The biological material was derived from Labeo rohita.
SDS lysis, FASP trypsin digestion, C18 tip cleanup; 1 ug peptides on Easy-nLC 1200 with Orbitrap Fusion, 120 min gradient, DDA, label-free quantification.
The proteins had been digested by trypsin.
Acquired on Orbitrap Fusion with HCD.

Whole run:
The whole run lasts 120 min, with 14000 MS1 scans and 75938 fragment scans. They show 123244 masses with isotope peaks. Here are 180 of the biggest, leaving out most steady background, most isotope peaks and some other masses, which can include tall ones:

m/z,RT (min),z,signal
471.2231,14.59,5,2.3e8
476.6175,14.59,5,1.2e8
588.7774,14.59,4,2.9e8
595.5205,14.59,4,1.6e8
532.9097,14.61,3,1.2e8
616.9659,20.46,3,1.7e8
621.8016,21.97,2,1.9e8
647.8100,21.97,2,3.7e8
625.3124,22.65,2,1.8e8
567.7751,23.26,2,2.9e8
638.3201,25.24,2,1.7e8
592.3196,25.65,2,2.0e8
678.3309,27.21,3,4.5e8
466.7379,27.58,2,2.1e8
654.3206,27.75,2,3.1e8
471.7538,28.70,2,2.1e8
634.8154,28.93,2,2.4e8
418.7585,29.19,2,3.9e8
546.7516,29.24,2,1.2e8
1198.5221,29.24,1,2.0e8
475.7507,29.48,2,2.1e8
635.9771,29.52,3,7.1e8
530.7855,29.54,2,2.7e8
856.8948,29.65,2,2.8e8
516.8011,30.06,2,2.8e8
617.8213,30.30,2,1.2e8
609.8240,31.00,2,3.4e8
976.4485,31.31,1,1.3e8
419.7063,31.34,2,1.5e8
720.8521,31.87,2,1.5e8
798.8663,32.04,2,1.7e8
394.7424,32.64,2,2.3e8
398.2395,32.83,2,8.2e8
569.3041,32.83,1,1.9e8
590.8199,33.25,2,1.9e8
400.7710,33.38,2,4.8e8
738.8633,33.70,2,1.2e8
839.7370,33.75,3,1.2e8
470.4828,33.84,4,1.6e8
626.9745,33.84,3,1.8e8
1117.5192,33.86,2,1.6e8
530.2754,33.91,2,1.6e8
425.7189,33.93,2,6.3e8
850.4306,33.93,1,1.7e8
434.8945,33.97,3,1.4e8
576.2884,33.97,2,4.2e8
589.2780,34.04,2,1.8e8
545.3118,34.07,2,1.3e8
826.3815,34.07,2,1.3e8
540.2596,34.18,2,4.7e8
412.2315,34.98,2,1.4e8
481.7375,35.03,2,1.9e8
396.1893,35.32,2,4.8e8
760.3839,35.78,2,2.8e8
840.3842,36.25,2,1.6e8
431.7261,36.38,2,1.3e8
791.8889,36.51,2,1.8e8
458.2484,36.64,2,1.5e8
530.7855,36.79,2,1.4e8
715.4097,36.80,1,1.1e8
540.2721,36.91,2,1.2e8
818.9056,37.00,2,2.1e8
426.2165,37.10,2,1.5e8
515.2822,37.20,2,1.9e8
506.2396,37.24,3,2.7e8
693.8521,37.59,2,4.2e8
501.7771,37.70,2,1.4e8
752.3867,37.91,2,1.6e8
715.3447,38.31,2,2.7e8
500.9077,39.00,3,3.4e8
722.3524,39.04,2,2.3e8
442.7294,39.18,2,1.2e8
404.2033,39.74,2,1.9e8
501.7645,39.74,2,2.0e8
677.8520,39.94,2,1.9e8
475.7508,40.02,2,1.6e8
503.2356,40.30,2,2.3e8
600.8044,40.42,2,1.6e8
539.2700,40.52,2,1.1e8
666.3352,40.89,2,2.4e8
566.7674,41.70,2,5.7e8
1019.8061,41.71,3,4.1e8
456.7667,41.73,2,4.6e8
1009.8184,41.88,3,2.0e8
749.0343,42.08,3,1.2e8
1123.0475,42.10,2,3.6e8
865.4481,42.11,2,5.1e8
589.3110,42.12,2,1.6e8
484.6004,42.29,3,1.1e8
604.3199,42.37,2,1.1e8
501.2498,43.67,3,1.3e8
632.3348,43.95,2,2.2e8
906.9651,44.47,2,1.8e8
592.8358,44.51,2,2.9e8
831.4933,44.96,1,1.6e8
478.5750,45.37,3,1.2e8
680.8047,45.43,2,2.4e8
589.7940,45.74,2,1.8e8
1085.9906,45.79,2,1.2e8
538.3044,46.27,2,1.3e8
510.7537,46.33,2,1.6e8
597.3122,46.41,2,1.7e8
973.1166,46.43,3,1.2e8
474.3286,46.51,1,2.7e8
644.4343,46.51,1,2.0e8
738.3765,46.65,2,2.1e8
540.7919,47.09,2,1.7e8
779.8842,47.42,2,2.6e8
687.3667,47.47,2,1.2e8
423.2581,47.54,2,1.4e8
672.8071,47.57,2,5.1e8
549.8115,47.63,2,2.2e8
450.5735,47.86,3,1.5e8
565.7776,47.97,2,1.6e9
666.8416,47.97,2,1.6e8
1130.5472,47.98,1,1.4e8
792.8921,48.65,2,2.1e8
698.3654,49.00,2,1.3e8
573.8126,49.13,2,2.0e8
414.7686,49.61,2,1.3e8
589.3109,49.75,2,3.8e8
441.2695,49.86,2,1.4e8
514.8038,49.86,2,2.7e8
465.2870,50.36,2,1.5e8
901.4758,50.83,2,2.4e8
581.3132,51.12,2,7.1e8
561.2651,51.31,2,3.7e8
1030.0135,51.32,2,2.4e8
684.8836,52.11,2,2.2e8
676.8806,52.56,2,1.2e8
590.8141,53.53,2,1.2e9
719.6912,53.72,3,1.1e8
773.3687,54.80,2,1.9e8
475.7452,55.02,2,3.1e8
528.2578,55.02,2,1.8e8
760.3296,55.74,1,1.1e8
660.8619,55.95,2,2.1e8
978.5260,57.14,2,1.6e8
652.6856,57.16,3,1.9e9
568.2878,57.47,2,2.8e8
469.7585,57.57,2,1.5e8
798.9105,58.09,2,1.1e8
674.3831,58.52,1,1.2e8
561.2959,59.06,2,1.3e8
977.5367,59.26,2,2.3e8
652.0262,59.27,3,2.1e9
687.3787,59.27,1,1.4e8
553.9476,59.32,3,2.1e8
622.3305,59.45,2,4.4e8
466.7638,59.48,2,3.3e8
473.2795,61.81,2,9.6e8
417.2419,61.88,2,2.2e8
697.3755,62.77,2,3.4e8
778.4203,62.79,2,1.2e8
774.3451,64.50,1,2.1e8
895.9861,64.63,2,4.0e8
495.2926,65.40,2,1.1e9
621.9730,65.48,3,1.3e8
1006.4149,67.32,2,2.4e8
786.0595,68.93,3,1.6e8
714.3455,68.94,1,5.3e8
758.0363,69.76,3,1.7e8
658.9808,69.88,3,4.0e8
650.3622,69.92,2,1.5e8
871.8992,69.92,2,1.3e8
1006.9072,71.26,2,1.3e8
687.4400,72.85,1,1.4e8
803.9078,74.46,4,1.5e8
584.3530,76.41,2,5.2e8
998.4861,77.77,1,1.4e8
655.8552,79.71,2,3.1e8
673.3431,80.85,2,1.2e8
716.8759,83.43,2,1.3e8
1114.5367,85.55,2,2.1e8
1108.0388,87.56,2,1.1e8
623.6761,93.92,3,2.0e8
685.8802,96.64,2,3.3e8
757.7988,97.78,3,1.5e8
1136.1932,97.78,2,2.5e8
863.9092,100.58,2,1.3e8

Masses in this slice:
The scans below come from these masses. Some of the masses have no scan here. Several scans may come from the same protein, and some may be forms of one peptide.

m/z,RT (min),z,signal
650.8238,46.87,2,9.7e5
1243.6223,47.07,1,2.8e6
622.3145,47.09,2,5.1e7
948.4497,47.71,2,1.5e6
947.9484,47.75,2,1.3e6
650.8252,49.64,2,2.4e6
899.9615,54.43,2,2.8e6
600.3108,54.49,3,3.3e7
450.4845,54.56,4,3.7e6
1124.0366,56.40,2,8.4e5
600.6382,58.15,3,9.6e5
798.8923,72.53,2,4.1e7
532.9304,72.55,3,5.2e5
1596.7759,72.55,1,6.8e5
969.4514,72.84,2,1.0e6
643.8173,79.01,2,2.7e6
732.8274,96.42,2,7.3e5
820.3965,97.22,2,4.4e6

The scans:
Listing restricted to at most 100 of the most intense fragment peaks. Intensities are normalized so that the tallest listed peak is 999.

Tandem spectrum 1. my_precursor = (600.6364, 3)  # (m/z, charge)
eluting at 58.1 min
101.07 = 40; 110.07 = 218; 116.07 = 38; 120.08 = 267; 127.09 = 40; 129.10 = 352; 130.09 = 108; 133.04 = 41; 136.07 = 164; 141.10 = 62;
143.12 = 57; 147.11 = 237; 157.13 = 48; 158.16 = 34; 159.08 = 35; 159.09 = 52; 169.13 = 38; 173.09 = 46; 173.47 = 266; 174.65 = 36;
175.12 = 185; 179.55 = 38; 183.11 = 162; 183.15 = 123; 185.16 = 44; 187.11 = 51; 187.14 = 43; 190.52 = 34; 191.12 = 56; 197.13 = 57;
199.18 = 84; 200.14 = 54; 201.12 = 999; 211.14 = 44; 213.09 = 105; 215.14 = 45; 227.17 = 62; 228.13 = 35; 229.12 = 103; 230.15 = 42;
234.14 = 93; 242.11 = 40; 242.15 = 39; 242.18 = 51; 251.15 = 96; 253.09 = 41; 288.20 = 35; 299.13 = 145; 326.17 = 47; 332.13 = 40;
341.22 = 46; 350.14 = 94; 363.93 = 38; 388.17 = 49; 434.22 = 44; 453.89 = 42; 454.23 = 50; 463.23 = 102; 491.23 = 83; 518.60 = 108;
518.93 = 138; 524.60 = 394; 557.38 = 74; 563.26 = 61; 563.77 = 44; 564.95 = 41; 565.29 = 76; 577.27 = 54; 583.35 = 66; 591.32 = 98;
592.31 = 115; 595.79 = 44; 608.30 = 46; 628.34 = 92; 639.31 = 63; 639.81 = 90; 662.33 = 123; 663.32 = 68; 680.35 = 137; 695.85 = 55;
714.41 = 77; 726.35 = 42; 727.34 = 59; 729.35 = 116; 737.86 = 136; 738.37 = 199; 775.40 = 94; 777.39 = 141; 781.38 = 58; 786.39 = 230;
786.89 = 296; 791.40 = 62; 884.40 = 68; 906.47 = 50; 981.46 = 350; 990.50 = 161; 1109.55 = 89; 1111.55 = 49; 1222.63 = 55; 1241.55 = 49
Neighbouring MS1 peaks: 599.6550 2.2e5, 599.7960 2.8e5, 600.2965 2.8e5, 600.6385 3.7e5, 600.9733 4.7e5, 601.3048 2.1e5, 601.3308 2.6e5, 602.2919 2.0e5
Peptide matches:
1. DLPN(deam)HLKPFEC(cam)TLSK, 98%
Protein: Glutathione S-transferase (ROHU_018954, A0A498NEU1)
Identified fragments: 110.07 -> H immonium, 120.08 -> F immonium, 129.10 -> y1-H2O, 130.09 -> y1-NH3, 133.04 -> C(cam) immonium, 147.11 -> y1, 201.12 -> a2, 229.12 -> b2, 234.14 -> y2, 326.17 -> b3, 350.14 -> internal PN(deam)H, 463.23 -> internal LPN(deam)H, 491.23 -> y8(2+), 524.60 -> y13(3+), 591.32 -> internal PN(deam)HLK, 608.30 -> y5, 680.35 -> y11(2+), 727.34 -> b12(2+), 729.35 -> y12-NH3(2+), 737.86 -> y12(2+), 738.37 -> y12(2+) isotope, 777.39 -> y13-H2O(2+), 786.39 -> y13(2+), 786.89 -> y13(2+) isotope, 884.40 -> y7, 981.46 -> y8, 1109.55 -> y9, 1222.63 -> y10

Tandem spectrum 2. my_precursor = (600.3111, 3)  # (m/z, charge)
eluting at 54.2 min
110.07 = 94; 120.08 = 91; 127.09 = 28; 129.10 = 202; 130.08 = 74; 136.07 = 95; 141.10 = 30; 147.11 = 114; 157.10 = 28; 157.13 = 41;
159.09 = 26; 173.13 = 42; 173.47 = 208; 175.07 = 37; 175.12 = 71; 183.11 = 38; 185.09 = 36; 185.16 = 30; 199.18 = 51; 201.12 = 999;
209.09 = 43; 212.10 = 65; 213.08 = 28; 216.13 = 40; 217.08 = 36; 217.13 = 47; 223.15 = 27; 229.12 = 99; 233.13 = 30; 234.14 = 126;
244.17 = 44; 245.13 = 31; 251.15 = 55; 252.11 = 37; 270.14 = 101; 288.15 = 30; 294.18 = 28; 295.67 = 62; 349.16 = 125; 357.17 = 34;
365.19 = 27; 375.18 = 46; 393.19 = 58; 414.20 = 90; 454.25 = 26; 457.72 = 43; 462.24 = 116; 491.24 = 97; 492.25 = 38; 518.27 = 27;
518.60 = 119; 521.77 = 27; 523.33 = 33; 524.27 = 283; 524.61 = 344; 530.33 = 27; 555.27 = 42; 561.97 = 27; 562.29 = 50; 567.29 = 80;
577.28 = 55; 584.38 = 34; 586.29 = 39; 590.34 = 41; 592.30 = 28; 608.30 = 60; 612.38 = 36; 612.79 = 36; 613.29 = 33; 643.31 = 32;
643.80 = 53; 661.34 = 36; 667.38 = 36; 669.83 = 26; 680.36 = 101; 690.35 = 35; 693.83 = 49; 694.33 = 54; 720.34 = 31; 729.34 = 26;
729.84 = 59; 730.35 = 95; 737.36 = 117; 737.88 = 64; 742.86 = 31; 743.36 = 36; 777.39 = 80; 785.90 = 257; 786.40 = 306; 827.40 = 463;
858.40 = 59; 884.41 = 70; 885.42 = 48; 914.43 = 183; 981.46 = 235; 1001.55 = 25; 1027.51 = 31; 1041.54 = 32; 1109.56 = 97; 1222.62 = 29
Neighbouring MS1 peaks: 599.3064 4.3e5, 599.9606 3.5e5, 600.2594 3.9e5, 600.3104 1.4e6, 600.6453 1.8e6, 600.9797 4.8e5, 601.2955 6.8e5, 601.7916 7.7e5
Relative to scan 1, the neutral mass is about 0.98 Da lighter. Shared peaks include scan 1's y1, y2, y5, y7, y8, y8(2+), y9 and y11(2+). Moved by the same mass, divided by the ion's charge: scan 1's y13(2+) to 785.90, y13(3+) to 524.27.
Peptide matches:
1. DLPNHLKPFEC(cam)TLSK, 99%
Protein: Glutathione S-transferase (ROHU_018954, A0A498NEU1)
Identified fragments: 110.07 -> H immonium, 120.08 -> F immonium, 129.10 -> y1-H2O, 130.08 -> y1-NH3, 147.11 -> y1, 201.12 -> a2, 216.13 -> y2-H2O, 229.12 -> b2, 234.14 -> y2, 349.16 -> internal PNH, 365.19 -> internal NHL, 462.24 -> internal LPNH, 491.24 -> y8(2+), 524.27 -> y13(3+), 524.61 -> y13(3+) isotope, 561.97 -> y14(3+), 590.34 -> internal PNHLK, 608.30 -> y5, 680.36 -> y11(2+), 690.35 -> b6, 777.39 -> y13-NH3(2+), 785.90 -> y13(2+), 786.40 -> y13(2+) isotope, 884.41 -> y7, 981.46 -> y8, 1109.56 -> y9

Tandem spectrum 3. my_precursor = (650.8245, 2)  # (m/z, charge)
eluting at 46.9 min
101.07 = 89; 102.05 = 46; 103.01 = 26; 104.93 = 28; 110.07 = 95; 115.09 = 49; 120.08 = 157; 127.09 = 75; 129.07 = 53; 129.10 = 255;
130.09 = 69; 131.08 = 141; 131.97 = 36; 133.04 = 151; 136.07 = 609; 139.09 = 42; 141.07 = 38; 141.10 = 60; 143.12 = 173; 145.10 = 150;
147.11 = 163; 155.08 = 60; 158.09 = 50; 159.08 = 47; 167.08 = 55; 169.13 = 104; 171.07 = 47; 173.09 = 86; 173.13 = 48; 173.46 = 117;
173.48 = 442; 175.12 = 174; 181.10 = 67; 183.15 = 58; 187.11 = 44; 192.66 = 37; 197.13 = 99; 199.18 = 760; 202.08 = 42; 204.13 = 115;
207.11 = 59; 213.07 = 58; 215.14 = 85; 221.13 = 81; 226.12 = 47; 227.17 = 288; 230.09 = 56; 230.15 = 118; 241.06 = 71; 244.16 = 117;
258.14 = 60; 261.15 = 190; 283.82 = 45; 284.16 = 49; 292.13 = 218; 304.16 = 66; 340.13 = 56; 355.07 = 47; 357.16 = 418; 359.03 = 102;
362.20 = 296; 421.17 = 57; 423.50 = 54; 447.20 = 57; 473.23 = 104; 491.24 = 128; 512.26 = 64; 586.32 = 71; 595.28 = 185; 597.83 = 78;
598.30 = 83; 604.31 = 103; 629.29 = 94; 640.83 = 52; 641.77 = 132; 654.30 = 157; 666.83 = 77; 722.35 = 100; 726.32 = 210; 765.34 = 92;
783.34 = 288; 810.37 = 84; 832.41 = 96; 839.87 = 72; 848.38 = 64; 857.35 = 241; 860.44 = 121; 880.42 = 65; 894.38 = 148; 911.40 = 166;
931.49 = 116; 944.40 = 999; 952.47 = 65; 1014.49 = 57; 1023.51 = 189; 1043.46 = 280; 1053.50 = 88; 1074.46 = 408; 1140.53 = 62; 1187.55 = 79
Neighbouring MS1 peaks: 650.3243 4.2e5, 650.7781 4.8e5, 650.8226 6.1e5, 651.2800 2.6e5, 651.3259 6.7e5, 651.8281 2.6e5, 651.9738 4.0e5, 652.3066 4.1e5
Peptide matches: unknown

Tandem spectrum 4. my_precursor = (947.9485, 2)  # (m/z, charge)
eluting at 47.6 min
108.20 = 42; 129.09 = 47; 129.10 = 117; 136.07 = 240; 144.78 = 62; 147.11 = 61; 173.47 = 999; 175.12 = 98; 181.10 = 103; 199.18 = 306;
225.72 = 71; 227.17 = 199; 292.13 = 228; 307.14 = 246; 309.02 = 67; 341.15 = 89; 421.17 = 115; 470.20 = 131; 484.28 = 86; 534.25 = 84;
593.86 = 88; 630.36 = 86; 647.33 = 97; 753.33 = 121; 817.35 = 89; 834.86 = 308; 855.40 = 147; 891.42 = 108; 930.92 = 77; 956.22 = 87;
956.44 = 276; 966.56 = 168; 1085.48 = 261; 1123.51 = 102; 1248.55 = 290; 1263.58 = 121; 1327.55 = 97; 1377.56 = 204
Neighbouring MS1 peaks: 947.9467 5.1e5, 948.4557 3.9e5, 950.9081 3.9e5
Peptide matches:
1. LIYQEYETGKEAYC(cam)K, 99%
Protein: Glutathione S-transferase (ROHU_018954, A0A498NEU1)
Identified fragments: 129.10 -> y1-H2O, 136.07 -> Y immonium, 147.11 -> y1, 199.18 -> a2, 227.17 -> b2, 292.13 -> internal YQ, 307.14 -> y2, 421.17 -> internal YQE, 470.20 -> y3, 534.25 -> internal IYQE, 647.33 -> b5, 753.33 -> y12(2+), 834.86 -> y13(2+), 855.40 -> y7, 956.44 -> y8, 1085.48 -> y9, 1248.55 -> y10

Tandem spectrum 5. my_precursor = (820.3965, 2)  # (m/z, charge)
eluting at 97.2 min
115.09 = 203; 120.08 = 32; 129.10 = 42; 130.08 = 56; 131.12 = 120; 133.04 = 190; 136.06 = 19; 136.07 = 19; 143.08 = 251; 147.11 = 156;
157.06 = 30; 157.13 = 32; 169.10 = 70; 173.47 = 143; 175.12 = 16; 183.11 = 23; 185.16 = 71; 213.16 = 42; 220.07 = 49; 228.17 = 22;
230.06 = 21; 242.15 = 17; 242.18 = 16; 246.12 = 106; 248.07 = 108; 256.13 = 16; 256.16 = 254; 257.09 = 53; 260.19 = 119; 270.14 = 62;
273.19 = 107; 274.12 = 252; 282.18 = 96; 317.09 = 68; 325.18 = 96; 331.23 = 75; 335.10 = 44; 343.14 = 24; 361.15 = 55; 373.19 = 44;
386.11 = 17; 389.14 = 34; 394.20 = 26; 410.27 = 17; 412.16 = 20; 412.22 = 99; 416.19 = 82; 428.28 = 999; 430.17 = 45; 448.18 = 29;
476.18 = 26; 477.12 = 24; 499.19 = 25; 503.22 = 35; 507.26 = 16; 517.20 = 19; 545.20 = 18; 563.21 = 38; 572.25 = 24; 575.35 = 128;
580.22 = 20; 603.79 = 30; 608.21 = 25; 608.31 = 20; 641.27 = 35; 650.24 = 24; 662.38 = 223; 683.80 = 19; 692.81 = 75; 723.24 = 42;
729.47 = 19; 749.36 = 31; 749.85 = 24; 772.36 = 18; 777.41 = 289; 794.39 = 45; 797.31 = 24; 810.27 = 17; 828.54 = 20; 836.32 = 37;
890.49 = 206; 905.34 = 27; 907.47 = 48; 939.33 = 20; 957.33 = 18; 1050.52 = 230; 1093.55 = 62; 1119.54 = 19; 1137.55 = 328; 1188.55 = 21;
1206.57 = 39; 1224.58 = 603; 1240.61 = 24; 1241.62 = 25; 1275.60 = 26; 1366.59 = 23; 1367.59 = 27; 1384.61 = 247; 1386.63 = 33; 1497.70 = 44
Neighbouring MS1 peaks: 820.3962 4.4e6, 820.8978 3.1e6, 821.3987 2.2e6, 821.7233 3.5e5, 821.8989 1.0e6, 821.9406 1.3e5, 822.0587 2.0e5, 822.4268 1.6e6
Peptide matches:
1. (carb)-VLC(cam)SSC(cam)LDSFPALK, 80%
2. something unlisted, 20%
Protein: Glutathione S-transferase (ROHU_018954, A0A498NEU1), if the peptide is right
Identified fragments: 115.09 -> a1, 120.08 -> F immonium, 129.10 -> y1-H2O, 130.08 -> y1-NH3, 133.04 -> C(cam) immonium, 143.08 -> b1, 147.11 -> y1, 169.10 -> internal PA, 220.07 -> internal C(cam)S-CO, 228.17 -> a2, 230.06 -> internal C(cam)S-H2O, 242.18 -> y2-H2O, 246.12 -> internal LC(cam)-CO, 248.07 -> internal C(cam)S, 256.16 -> b2, 260.19 -> y2, 274.12 -> internal LC(cam), 282.18 -> internal PAL, 317.09 -> internal C(cam)SS-H2O, 331.23 -> y3, 335.10 -> internal C(cam)SS, 343.14 -> internal LC(cam)S-H2O, 361.15 -> internal LC(cam)S, 389.14 -> internal C(cam)LD, 410.27 -> y4-H2O, 416.19 -> b3, 428.28 -> y4, 448.18 -> internal LC(cam)SS, 476.18 -> internal SC(cam)LD, 503.22 -> b4, 572.25 -> b5-H2O, 575.35 -> y5, 603.79 -> y11-H2O(2+), 662.38 -> y6, 683.80 -> y12-H2O(2+), 692.81 -> y12(2+), 777.41 -> y7, 890.49 -> y8, 1050.52 -> y9, 1119.54 -> y10-H2O, 1137.55 -> y10, 1206.57 -> y11-H2O, 1224.58 -> y11, 1366.59 -> y12-H2O, 1367.59 -> y12-NH3, 1384.61 -> y12, 1497.70 -> y13

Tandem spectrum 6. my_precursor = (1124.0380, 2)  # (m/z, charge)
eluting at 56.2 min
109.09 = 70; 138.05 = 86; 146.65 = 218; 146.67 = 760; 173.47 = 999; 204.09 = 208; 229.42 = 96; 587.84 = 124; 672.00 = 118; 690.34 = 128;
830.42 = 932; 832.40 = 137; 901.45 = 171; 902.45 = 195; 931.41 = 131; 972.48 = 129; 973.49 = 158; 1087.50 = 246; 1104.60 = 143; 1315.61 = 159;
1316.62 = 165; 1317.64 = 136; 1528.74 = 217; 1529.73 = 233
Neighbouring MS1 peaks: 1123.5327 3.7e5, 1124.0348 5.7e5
Peptide matches: none found

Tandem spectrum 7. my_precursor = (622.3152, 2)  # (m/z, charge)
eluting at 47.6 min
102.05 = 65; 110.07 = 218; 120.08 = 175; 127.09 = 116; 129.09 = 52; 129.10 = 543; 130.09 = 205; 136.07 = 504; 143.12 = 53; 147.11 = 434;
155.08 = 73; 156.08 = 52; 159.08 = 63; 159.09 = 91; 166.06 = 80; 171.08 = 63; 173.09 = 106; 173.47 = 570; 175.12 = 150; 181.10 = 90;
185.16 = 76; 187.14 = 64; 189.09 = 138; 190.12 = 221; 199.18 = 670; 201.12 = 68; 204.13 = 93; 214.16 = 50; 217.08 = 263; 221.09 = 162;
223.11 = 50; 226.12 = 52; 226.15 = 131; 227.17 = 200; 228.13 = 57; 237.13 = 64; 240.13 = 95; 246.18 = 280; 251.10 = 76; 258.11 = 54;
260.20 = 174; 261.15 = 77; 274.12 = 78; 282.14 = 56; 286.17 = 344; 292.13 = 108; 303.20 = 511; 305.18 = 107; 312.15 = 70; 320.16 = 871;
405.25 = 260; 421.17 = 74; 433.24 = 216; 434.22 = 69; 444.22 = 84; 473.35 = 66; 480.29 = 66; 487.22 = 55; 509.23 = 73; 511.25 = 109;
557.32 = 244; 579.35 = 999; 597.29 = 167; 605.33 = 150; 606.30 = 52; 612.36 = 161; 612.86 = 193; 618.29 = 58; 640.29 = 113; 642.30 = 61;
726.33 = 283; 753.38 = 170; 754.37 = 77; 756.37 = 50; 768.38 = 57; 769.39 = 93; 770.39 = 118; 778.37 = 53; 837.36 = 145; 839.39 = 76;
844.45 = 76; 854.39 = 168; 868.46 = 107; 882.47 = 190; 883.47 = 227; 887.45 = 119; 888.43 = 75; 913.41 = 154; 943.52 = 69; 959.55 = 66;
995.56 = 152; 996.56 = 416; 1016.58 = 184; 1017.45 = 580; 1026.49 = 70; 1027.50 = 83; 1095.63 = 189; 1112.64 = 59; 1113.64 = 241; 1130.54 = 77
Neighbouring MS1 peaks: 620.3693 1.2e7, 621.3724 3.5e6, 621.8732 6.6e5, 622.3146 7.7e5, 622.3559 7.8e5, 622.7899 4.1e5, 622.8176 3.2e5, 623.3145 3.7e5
Compared with scan 4, this peptide measures about 651.27 Da lighter. Recurring here: that scan's b2 and y1. Moved by the same mass, divided by the ion's charge: scan 4's y7 to 204.13 (y2 here), y8 to 305.18 (y3 here), y9 to 434.22 (y4 here), y10 to 597.29 (y5 here), y13(2+) to 509.23 (y8(2+) here).
Peptide matches:
1. LIYQEYETGK, 99%
Protein: Glutathione S-transferase (ROHU_018954, A0A498NEU1)
Identified fragments: 102.05 -> E immonium, 129.10 -> y1-H2O, 130.09 -> y1-NH3, 136.07 -> Y immonium, 147.11 -> y1, 199.18 -> a2, 204.13 -> y2, 227.17 -> b2, 305.18 -> y3, 421.17 -> internal YQE, 434.22 -> y4, 509.23 -> y8(2+), 597.29 -> y5, 726.33 -> y6, 837.36 -> y7-NH3, 854.39 -> y7, 1017.45 -> y8, 1130.54 -> y9
Probable second peptide in the scan: SELC(cam)LESYNK (2+, m/z 621.79): 217.08 -> b2, 261.15 -> y2, 511.25 -> y4, 640.29 -> y5, 753.38 -> y6, 913.41 -> y7, 1026.49 -> y8

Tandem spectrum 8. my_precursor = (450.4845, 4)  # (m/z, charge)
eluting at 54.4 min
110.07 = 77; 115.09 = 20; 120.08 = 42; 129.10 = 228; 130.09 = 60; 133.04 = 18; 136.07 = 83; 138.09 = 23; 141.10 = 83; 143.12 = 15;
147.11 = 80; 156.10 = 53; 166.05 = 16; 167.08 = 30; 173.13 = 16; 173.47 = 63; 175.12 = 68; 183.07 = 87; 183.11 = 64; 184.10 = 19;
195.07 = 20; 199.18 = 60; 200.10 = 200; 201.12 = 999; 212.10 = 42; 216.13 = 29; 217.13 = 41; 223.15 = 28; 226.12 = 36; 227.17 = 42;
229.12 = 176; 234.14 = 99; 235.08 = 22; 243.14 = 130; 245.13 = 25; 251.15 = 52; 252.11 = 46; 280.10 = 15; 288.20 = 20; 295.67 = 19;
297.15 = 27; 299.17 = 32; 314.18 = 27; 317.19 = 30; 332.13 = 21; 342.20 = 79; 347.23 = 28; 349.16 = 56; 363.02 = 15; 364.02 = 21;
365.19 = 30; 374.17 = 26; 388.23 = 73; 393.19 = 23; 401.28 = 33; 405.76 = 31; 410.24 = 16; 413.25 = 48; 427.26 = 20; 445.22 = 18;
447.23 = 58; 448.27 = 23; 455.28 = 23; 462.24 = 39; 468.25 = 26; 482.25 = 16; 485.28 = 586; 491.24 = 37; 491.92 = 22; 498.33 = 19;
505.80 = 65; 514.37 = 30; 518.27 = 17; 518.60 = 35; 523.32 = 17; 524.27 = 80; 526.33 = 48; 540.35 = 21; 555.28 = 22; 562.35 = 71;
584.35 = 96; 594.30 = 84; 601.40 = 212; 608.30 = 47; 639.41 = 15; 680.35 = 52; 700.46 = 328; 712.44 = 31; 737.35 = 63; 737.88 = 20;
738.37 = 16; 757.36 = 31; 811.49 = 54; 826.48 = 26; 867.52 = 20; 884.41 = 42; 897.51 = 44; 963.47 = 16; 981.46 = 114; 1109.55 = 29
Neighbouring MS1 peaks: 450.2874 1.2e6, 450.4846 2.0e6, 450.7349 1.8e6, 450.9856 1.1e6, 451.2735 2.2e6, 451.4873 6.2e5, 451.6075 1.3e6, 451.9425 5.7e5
The same neutral mass as scan 2, in a different charge state and at about the same time. Shared peaks include scan 2's y2, y5, y7, y8, y8(2+), y9, y11(2+) and y13(3+).
Peptide matches:
1. DLPNHLKPFEC(cam)TLSK, 99%
Protein: Glutathione S-transferase (ROHU_018954, A0A498NEU1)
Identified fragments: 110.07 -> H immonium, 120.08 -> F immonium, 129.10 -> y1-H2O, 130.09 -> y1-NH3, 133.04 -> C(cam) immonium, 147.11 -> y1, 201.12 -> a2, 216.13 -> y2-H2O, 229.12 -> b2, 234.14 -> y2, 347.23 -> y3, 349.16 -> internal PNH, 365.19 -> internal NHL, 374.17 -> internal PFE, 448.27 -> y4, 462.24 -> internal LPNH, 491.24 -> y8(2+), 491.92 -> y12(3+), 524.27 -> y13(3+), 555.28 -> y9(2+), 608.30 -> y5, 680.35 -> y11(2+), 737.35 -> y6, 884.41 -> y7, 981.46 -> y8, 1109.55 -> y9
Probable second peptide in the scan: DLLLANKVPAAAR (3+, m/z 451.27): 175.12 -> y1, 317.19 -> y3, 342.20 -> b3, 388.23 -> y4, 455.28 -> b4, 485.28 -> y5, 584.35 -> y6, 712.44 -> y7, 826.48 -> y8, 867.52 -> b8

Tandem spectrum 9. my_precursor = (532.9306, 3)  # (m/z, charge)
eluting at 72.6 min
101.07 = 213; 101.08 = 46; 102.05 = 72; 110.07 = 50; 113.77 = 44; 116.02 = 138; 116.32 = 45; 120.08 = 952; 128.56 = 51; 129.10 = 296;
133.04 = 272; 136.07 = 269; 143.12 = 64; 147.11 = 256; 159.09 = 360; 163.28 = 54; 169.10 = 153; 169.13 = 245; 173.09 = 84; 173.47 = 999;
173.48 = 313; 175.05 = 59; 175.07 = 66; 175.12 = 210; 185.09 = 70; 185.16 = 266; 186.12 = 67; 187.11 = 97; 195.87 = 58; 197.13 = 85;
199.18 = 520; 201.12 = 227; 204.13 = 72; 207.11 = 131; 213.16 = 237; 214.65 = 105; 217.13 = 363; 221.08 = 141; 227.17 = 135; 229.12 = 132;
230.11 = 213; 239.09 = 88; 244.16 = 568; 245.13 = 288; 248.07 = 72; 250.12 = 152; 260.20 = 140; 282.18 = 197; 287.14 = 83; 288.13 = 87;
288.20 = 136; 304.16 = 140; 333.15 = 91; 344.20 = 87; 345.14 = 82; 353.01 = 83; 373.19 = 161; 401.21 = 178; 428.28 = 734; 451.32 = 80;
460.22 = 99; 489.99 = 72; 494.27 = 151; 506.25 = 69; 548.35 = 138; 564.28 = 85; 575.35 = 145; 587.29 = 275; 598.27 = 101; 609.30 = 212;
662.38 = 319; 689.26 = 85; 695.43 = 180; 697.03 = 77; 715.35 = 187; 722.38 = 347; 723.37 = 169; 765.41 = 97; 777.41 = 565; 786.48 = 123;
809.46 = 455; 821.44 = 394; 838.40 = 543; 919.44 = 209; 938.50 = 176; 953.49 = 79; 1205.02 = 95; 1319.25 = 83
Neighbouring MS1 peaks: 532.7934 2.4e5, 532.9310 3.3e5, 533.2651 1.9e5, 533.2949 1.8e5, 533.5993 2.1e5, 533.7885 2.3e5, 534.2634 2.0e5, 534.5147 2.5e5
Peptide matches:
1. VLC(cam)SSC(cam)LDSFPALK, 99%
Protein: Glutathione S-transferase (ROHU_018954, A0A498NEU1)
Identified fragments: 120.08 -> F immonium, 129.10 -> y1-H2O, 133.04 -> C(cam) immonium, 147.11 -> y1, 185.16 -> a2, 213.16 -> b2, 214.65 -> y4(2+), 260.20 -> y2, 282.18 -> internal PAL, 373.19 -> b3, 428.28 -> y4, 460.22 -> b4, 575.35 -> y5, 662.38 -> y6, 689.26 -> b6-H2O, 777.41 -> y7
Probable second peptide in the scan: LMVLDATFR (2+, m/z 533.29): 175.12 -> y1, 245.13 -> b2, 344.20 -> b3, 494.27 -> y4, 609.30 -> y5, 722.38 -> y6, 821.44 -> y7

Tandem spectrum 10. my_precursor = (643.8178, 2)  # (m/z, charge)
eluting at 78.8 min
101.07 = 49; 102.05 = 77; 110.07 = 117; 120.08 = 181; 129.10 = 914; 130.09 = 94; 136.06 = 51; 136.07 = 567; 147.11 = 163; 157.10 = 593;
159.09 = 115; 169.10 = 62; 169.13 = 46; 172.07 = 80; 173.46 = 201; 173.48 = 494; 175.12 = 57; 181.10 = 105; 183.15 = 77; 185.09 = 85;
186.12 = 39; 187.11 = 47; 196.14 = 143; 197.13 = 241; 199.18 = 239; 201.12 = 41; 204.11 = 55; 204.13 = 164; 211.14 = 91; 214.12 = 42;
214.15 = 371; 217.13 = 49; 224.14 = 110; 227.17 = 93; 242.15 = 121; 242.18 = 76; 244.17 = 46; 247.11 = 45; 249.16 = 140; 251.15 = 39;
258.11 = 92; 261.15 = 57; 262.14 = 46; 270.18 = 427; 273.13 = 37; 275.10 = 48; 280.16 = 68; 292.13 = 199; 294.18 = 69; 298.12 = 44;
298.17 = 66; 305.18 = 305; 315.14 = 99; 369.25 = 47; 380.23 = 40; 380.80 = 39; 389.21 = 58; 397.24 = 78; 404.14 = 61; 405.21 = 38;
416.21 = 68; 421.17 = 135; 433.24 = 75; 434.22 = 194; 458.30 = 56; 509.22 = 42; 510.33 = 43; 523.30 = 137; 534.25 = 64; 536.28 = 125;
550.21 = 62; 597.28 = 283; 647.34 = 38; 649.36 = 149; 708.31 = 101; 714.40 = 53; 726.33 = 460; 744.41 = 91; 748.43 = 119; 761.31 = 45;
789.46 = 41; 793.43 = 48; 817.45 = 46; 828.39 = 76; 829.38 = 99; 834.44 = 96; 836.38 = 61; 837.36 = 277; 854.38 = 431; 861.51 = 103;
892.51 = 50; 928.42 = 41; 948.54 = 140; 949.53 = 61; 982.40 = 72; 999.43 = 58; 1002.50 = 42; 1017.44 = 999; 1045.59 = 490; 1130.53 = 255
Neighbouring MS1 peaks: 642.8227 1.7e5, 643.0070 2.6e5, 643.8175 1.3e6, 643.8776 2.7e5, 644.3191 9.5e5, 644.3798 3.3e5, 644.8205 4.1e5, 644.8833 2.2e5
Relative to scan 7, this peptide measures about 43.01 Da heavier. Recurring here: scan 7's y3, y4, y5, y6, y7, y8, y8(2+) and y9. Shifted by that mass: that scan's b2 to 270.18.
Peptide matches:
1. (carb)-LIYQEYETGK, 85%
2. something unlisted, 15%
Protein: Glutathione S-transferase (ROHU_018954, A0A498NEU1)
Identified fragments: 101.07 -> Q immonium, 102.05 -> E immonium, 129.10 -> a1, 130.09 -> y1-NH3, 136.07 -> Y immonium, 147.11 -> y1, 157.10 -> b1, 186.12 -> y2-H2O, 187.11 -> y2-NH3, 204.13 -> y2, 242.18 -> a2, 258.11 -> internal QE, 270.18 -> b2, 292.13 -> internal YQ, 305.18 -> y3, 416.21 -> y4-H2O, 421.17 -> internal YQE, 433.24 -> b3, 434.22 -> y4, 509.22 -> y8(2+), 534.25 -> internal IYQE, 550.21 -> internal QEYE, 597.28 -> y5, 708.31 -> y6-H2O, 726.33 -> y6, 836.38 -> b6-NH3, 837.36 -> y7-NH3, 854.38 -> y7, 999.43 -> y8-H2O, 1017.44 -> y8, 1130.53 -> y9

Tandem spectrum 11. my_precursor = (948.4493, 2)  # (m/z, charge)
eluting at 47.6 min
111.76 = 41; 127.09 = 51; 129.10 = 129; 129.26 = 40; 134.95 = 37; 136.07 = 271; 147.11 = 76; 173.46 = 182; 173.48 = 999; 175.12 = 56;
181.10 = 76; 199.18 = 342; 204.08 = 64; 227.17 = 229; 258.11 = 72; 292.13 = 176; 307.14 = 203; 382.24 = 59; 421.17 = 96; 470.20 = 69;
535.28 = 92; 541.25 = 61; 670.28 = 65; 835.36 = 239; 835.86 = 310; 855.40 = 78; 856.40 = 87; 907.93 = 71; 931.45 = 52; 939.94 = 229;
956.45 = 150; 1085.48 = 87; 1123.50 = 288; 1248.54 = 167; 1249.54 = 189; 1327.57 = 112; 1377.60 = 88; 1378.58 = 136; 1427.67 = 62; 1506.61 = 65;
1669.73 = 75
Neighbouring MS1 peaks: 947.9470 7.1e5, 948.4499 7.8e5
Peptide matches:
1. LIYQEYETGKEAYC(cam)K isolated at M+1, 95%
Protein: Glutathione S-transferase (ROHU_018954, A0A498NEU1)
Identified fragments: 129.10 -> y1-H2O, 136.07 -> Y immonium, 147.11 -> y1, 199.18 -> a2, 227.17 -> b2, 307.14 -> y2, 470.20 -> y3, 541.25 -> y4, 670.28 -> y5, 855.40 -> y7, 856.40 -> y7 isotope, 956.45 -> y8, 1085.48 -> y9, 1248.54 -> y10, 1249.54 -> y10 isotope, 1377.60 -> y11

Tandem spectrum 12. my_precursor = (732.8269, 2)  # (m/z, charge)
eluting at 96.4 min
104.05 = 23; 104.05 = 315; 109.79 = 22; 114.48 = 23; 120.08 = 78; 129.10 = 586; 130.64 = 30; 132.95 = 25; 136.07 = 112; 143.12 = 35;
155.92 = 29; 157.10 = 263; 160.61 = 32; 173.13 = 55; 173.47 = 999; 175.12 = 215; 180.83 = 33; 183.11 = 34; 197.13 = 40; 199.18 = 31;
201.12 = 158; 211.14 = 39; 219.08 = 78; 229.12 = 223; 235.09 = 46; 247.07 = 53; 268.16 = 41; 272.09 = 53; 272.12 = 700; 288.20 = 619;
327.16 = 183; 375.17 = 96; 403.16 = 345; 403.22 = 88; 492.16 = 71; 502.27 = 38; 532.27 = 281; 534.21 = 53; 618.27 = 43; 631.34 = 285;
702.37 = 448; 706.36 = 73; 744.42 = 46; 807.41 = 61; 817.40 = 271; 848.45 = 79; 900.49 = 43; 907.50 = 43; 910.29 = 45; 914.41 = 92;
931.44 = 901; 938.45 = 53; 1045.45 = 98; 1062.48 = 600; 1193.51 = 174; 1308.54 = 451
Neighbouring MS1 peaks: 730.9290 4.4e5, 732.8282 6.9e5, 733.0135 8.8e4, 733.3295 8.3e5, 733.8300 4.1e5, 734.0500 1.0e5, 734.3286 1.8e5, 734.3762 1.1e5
Peptide matches:
1. (carb)-IDMMNDAVEDLR, 85%
2. something unlisted, 15%
Protein: Glutathione S-transferase (ROHU_018954, A0A498NEU1)
Identified fragments: 104.05 -> M immonium, 129.10 -> a1, 157.10 -> b1, 175.12 -> y1, 201.12 -> internal VE-CO, 219.08 -> internal DM-CO, 229.12 -> internal VE, 247.07 -> internal DM, 272.12 -> b2, 288.20 -> y2, 375.17 -> a3, 403.16 -> b3, 403.22 -> y3, 532.27 -> y4, 534.21 -> b4, 631.34 -> y5, 702.37 -> y6, 817.40 -> y7, 914.41 -> y8-NH3, 931.44 -> y8, 1045.45 -> y9-NH3, 1062.48 -> y9, 1193.51 -> y10, 1308.54 -> y11

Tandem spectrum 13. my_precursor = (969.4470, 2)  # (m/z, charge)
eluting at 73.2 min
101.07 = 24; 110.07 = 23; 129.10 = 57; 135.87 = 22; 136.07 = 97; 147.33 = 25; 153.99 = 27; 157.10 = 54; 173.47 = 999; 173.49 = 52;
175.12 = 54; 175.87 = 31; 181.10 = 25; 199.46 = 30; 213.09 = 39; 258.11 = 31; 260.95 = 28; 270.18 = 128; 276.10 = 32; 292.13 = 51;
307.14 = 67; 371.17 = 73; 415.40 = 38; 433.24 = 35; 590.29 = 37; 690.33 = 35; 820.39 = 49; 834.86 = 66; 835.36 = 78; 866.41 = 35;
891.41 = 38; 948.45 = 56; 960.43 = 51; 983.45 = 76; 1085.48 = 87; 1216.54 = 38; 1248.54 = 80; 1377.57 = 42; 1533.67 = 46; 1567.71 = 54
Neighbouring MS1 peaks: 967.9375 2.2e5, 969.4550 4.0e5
Against scan 4, this peptide measures about 43.00 Da heavier. Recurring here: scan 4's y2, y9, y10 and y13(2+). Shifted by that mass: scan 4's b2 to 270.18, b5 to 690.33.
Peptide matches:
1. (carb)-LIYQEYETGKEAYC(cam)K, 85%
2. something unlisted, 15%
Protein: Glutathione S-transferase (ROHU_018954, A0A498NEU1)
Identified fragments: 101.07 -> Q immonium, 129.10 -> a1, 136.07 -> Y immonium, 157.10 -> b1, 270.18 -> b2, 307.14 -> y2, 433.24 -> b3, 690.33 -> b5, 834.86 -> y13(2+), 835.36 -> y13(2+) isotope, 960.43 -> precursor-H2O(2+), 1085.48 -> y9, 1248.54 -> y10, 1377.57 -> y11

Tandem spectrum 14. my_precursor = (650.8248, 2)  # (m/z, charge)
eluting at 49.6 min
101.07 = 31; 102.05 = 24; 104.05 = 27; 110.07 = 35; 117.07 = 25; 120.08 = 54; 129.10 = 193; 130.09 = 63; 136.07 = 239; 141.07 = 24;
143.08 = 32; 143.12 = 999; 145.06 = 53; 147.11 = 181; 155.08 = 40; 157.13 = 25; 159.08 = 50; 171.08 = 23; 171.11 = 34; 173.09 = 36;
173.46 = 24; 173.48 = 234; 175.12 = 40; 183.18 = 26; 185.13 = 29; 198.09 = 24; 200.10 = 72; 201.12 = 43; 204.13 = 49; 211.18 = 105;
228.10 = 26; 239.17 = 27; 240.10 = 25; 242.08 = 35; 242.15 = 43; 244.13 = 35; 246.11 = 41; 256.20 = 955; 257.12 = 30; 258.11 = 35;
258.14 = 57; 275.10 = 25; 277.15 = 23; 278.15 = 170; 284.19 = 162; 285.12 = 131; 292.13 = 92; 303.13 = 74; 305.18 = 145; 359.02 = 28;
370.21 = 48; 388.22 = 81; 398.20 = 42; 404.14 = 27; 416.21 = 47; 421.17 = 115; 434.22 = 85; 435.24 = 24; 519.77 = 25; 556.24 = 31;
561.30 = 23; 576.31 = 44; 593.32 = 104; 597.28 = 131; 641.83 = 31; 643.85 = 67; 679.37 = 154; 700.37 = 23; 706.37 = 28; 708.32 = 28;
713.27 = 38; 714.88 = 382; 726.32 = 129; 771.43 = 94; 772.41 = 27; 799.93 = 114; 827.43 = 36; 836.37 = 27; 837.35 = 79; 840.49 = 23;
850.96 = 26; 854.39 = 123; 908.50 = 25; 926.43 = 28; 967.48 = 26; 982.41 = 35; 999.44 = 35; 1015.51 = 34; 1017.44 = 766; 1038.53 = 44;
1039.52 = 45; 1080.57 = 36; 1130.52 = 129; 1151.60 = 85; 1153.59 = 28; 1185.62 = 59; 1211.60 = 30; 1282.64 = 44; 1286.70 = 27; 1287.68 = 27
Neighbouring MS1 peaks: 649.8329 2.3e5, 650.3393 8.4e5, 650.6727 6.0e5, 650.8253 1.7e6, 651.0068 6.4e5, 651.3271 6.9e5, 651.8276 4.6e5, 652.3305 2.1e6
Compared with scan 7, the neutral mass is about 57.02 Da heavier. Recurring here: that scan's y2, y3, y4, y5, y6, y7, y8 and y9. Moved by the same mass: scan 7's b2 to 284.19.
Peptide matches:
1. (cam)-LIYQEYETGK, 85%
2. something unlisted, 15%
Protein: Glutathione S-transferase (ROHU_018954, A0A498NEU1)
Identified fragments: 101.07 -> Q immonium, 102.05 -> E immonium, 129.10 -> y1-H2O, 130.09 -> y1-NH3, 136.07 -> Y immonium, 141.07 -> internal TG-H2O, 143.12 -> a1, 147.11 -> y1, 159.08 -> internal TG, 171.11 -> b1, 204.13 -> y2, 240.10 -> internal QE-H2O, 256.20 -> a2, 258.11 -> internal QE, 277.15 -> internal IY, 284.19 -> b2, 292.13 -> internal YQ, 305.18 -> y3, 416.21 -> y4-H2O, 421.17 -> internal YQE, 434.22 -> y4, 597.28 -> y5, 708.32 -> y6-H2O, 726.32 -> y6, 836.37 -> y7-H2O, 837.35 -> y7-NH3, 854.39 -> y7, 999.44 -> y8-H2O, 1017.44 -> y8, 1130.52 -> y9

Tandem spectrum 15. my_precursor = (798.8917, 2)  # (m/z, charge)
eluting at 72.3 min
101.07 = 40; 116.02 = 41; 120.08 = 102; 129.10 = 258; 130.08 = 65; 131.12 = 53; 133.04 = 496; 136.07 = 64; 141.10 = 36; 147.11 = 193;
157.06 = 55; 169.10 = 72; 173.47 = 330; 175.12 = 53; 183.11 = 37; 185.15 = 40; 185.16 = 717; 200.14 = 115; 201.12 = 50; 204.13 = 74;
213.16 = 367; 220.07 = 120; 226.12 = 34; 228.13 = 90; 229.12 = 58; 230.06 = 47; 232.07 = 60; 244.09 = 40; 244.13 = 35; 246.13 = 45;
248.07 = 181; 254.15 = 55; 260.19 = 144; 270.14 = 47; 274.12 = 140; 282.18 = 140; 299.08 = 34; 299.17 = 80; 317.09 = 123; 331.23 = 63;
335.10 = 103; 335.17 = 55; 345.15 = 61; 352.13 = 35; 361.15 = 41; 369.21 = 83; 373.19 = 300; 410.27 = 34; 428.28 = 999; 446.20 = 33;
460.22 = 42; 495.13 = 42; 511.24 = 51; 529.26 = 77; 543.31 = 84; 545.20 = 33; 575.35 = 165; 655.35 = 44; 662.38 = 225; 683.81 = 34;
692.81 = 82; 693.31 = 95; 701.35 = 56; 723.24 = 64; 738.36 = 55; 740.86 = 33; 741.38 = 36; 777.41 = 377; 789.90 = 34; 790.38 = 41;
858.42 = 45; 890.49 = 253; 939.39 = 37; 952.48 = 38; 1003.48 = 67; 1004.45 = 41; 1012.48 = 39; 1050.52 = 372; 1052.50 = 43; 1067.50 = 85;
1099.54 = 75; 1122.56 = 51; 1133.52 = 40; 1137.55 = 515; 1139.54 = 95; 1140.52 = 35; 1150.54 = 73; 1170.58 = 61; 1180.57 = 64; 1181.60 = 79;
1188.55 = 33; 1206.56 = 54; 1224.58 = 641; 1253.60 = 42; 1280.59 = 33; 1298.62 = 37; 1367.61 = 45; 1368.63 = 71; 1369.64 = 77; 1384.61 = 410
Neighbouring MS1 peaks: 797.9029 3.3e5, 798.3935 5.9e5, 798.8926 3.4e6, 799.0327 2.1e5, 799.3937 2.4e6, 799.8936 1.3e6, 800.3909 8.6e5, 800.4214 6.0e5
The same neutral mass as scan 9, in a different charge state and at about the same time. Shared peaks include that scan's b3, b4, y1, y2, y4, y5, y6 and y7.
Peptide matches:
1. VLC(cam)SSC(cam)LDSFPALK, 99%
Protein: Glutathione S-transferase (ROHU_018954, A0A498NEU1)
Identified fragments: 120.08 -> F immonium, 129.10 -> y1-H2O, 130.08 -> y1-NH3, 133.04 -> C(cam) immonium, 141.10 -> internal PA-CO, 147.11 -> y1, 169.10 -> internal PA, 185.16 -> a2, 201.12 -> internal LD-CO, 213.16 -> b2, 220.07 -> internal C(cam)S-CO, 229.12 -> internal LD, 230.06 -> internal C(cam)S-H2O, 246.13 -> internal LC(cam)-CO, 248.07 -> internal C(cam)S, 260.19 -> y2, 274.12 -> internal LC(cam), 282.18 -> internal PAL, 317.09 -> internal C(cam)SS-H2O, 331.23 -> y3, 335.10 -> internal C(cam)SS, 361.15 -> internal LC(cam)S, 373.19 -> b3, 410.27 -> y4-H2O, 428.28 -> y4, 460.22 -> b4, 495.13 -> internal C(cam)SSC(cam), 575.35 -> y5, 662.38 -> y6, 683.81 -> y12-H2O(2+), 692.81 -> y12(2+), 693.31 -> y12(2+) isotope, 777.41 -> y7, 790.38 -> precursor-NH3(2+), 890.49 -> y8, 1050.52 -> y9, 1137.55 -> y10, 1206.56 -> y11-H2O, 1224.58 -> y11, 1384.61 -> y12
Probable second peptide in the scan: DGDKLDTIFQQMGK (2+, m/z 798.39): 204.13 -> y2, 335.17 -> y3, 529.26 -> b5, 738.36 -> y6, 952.48 -> y8

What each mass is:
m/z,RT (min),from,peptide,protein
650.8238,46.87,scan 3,unassigned,-
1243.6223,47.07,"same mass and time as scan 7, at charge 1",LIYQEYETGK,Glutathione S-transferase (A0A498NEU1)
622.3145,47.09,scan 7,LIYQEYETGK,Glutathione S-transferase (A0A498NEU1)
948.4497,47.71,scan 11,LIYQEYETGKEAYC(cam)K isolated at M+1,Glutathione S-transferase (A0A498NEU1)
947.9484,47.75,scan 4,LIYQEYETGKEAYC(cam)K,Glutathione S-transferase (A0A498NEU1)
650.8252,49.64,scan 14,(cam)-LIYQEYETGK,Glutathione S-transferase (A0A498NEU1)
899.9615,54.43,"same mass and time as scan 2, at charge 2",DLPNHLKPFEC(cam)TLSK,Glutathione S-transferase (A0A498NEU1)
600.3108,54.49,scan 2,DLPNHLKPFEC(cam)TLSK,Glutathione S-transferase (A0A498NEU1)
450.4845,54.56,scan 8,DLPNHLKPFEC(cam)TLSK,Glutathione S-transferase (A0A498NEU1)
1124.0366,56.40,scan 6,unassigned,-
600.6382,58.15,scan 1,DLPN(deam)HLKPFEC(cam)TLSK,Glutathione S-transferase (A0A498NEU1)
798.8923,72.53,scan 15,VLC(cam)SSC(cam)LDSFPALK,Glutathione S-transferase (A0A498NEU1)
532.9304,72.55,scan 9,VLC(cam)SSC(cam)LDSFPALK,Glutathione S-transferase (A0A498NEU1)
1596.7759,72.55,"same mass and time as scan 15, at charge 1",VLC(cam)SSC(cam)LDSFPALK,Glutathione S-transferase (A0A498NEU1)
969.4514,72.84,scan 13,(carb)-LIYQEYETGKEAYC(cam)K,Glutathione S-transferase (A0A498NEU1)
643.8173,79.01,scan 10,(carb)-LIYQEYETGK,Glutathione S-transferase (A0A498NEU1)
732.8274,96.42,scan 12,(carb)-IDMMNDAVEDLR,Glutathione S-transferase (A0A498NEU1)
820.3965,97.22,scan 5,(carb)-VLC(cam)SSC(cam)LDSFPALK (uncertain),"Glutathione S-transferase (A0A498NEU1), if the peptide is right"

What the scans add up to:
- Scans 1, 2, 4, 7, 8, 9, 10, 11, 12, 13, 14 and 15: 5 peptides of Glutathione S-transferase (ROHU_018954, A0A498NEU1). These scans cover residues 98-109, 115-144 and 171-184 of its 216 residues. Scan 5 may belong here too.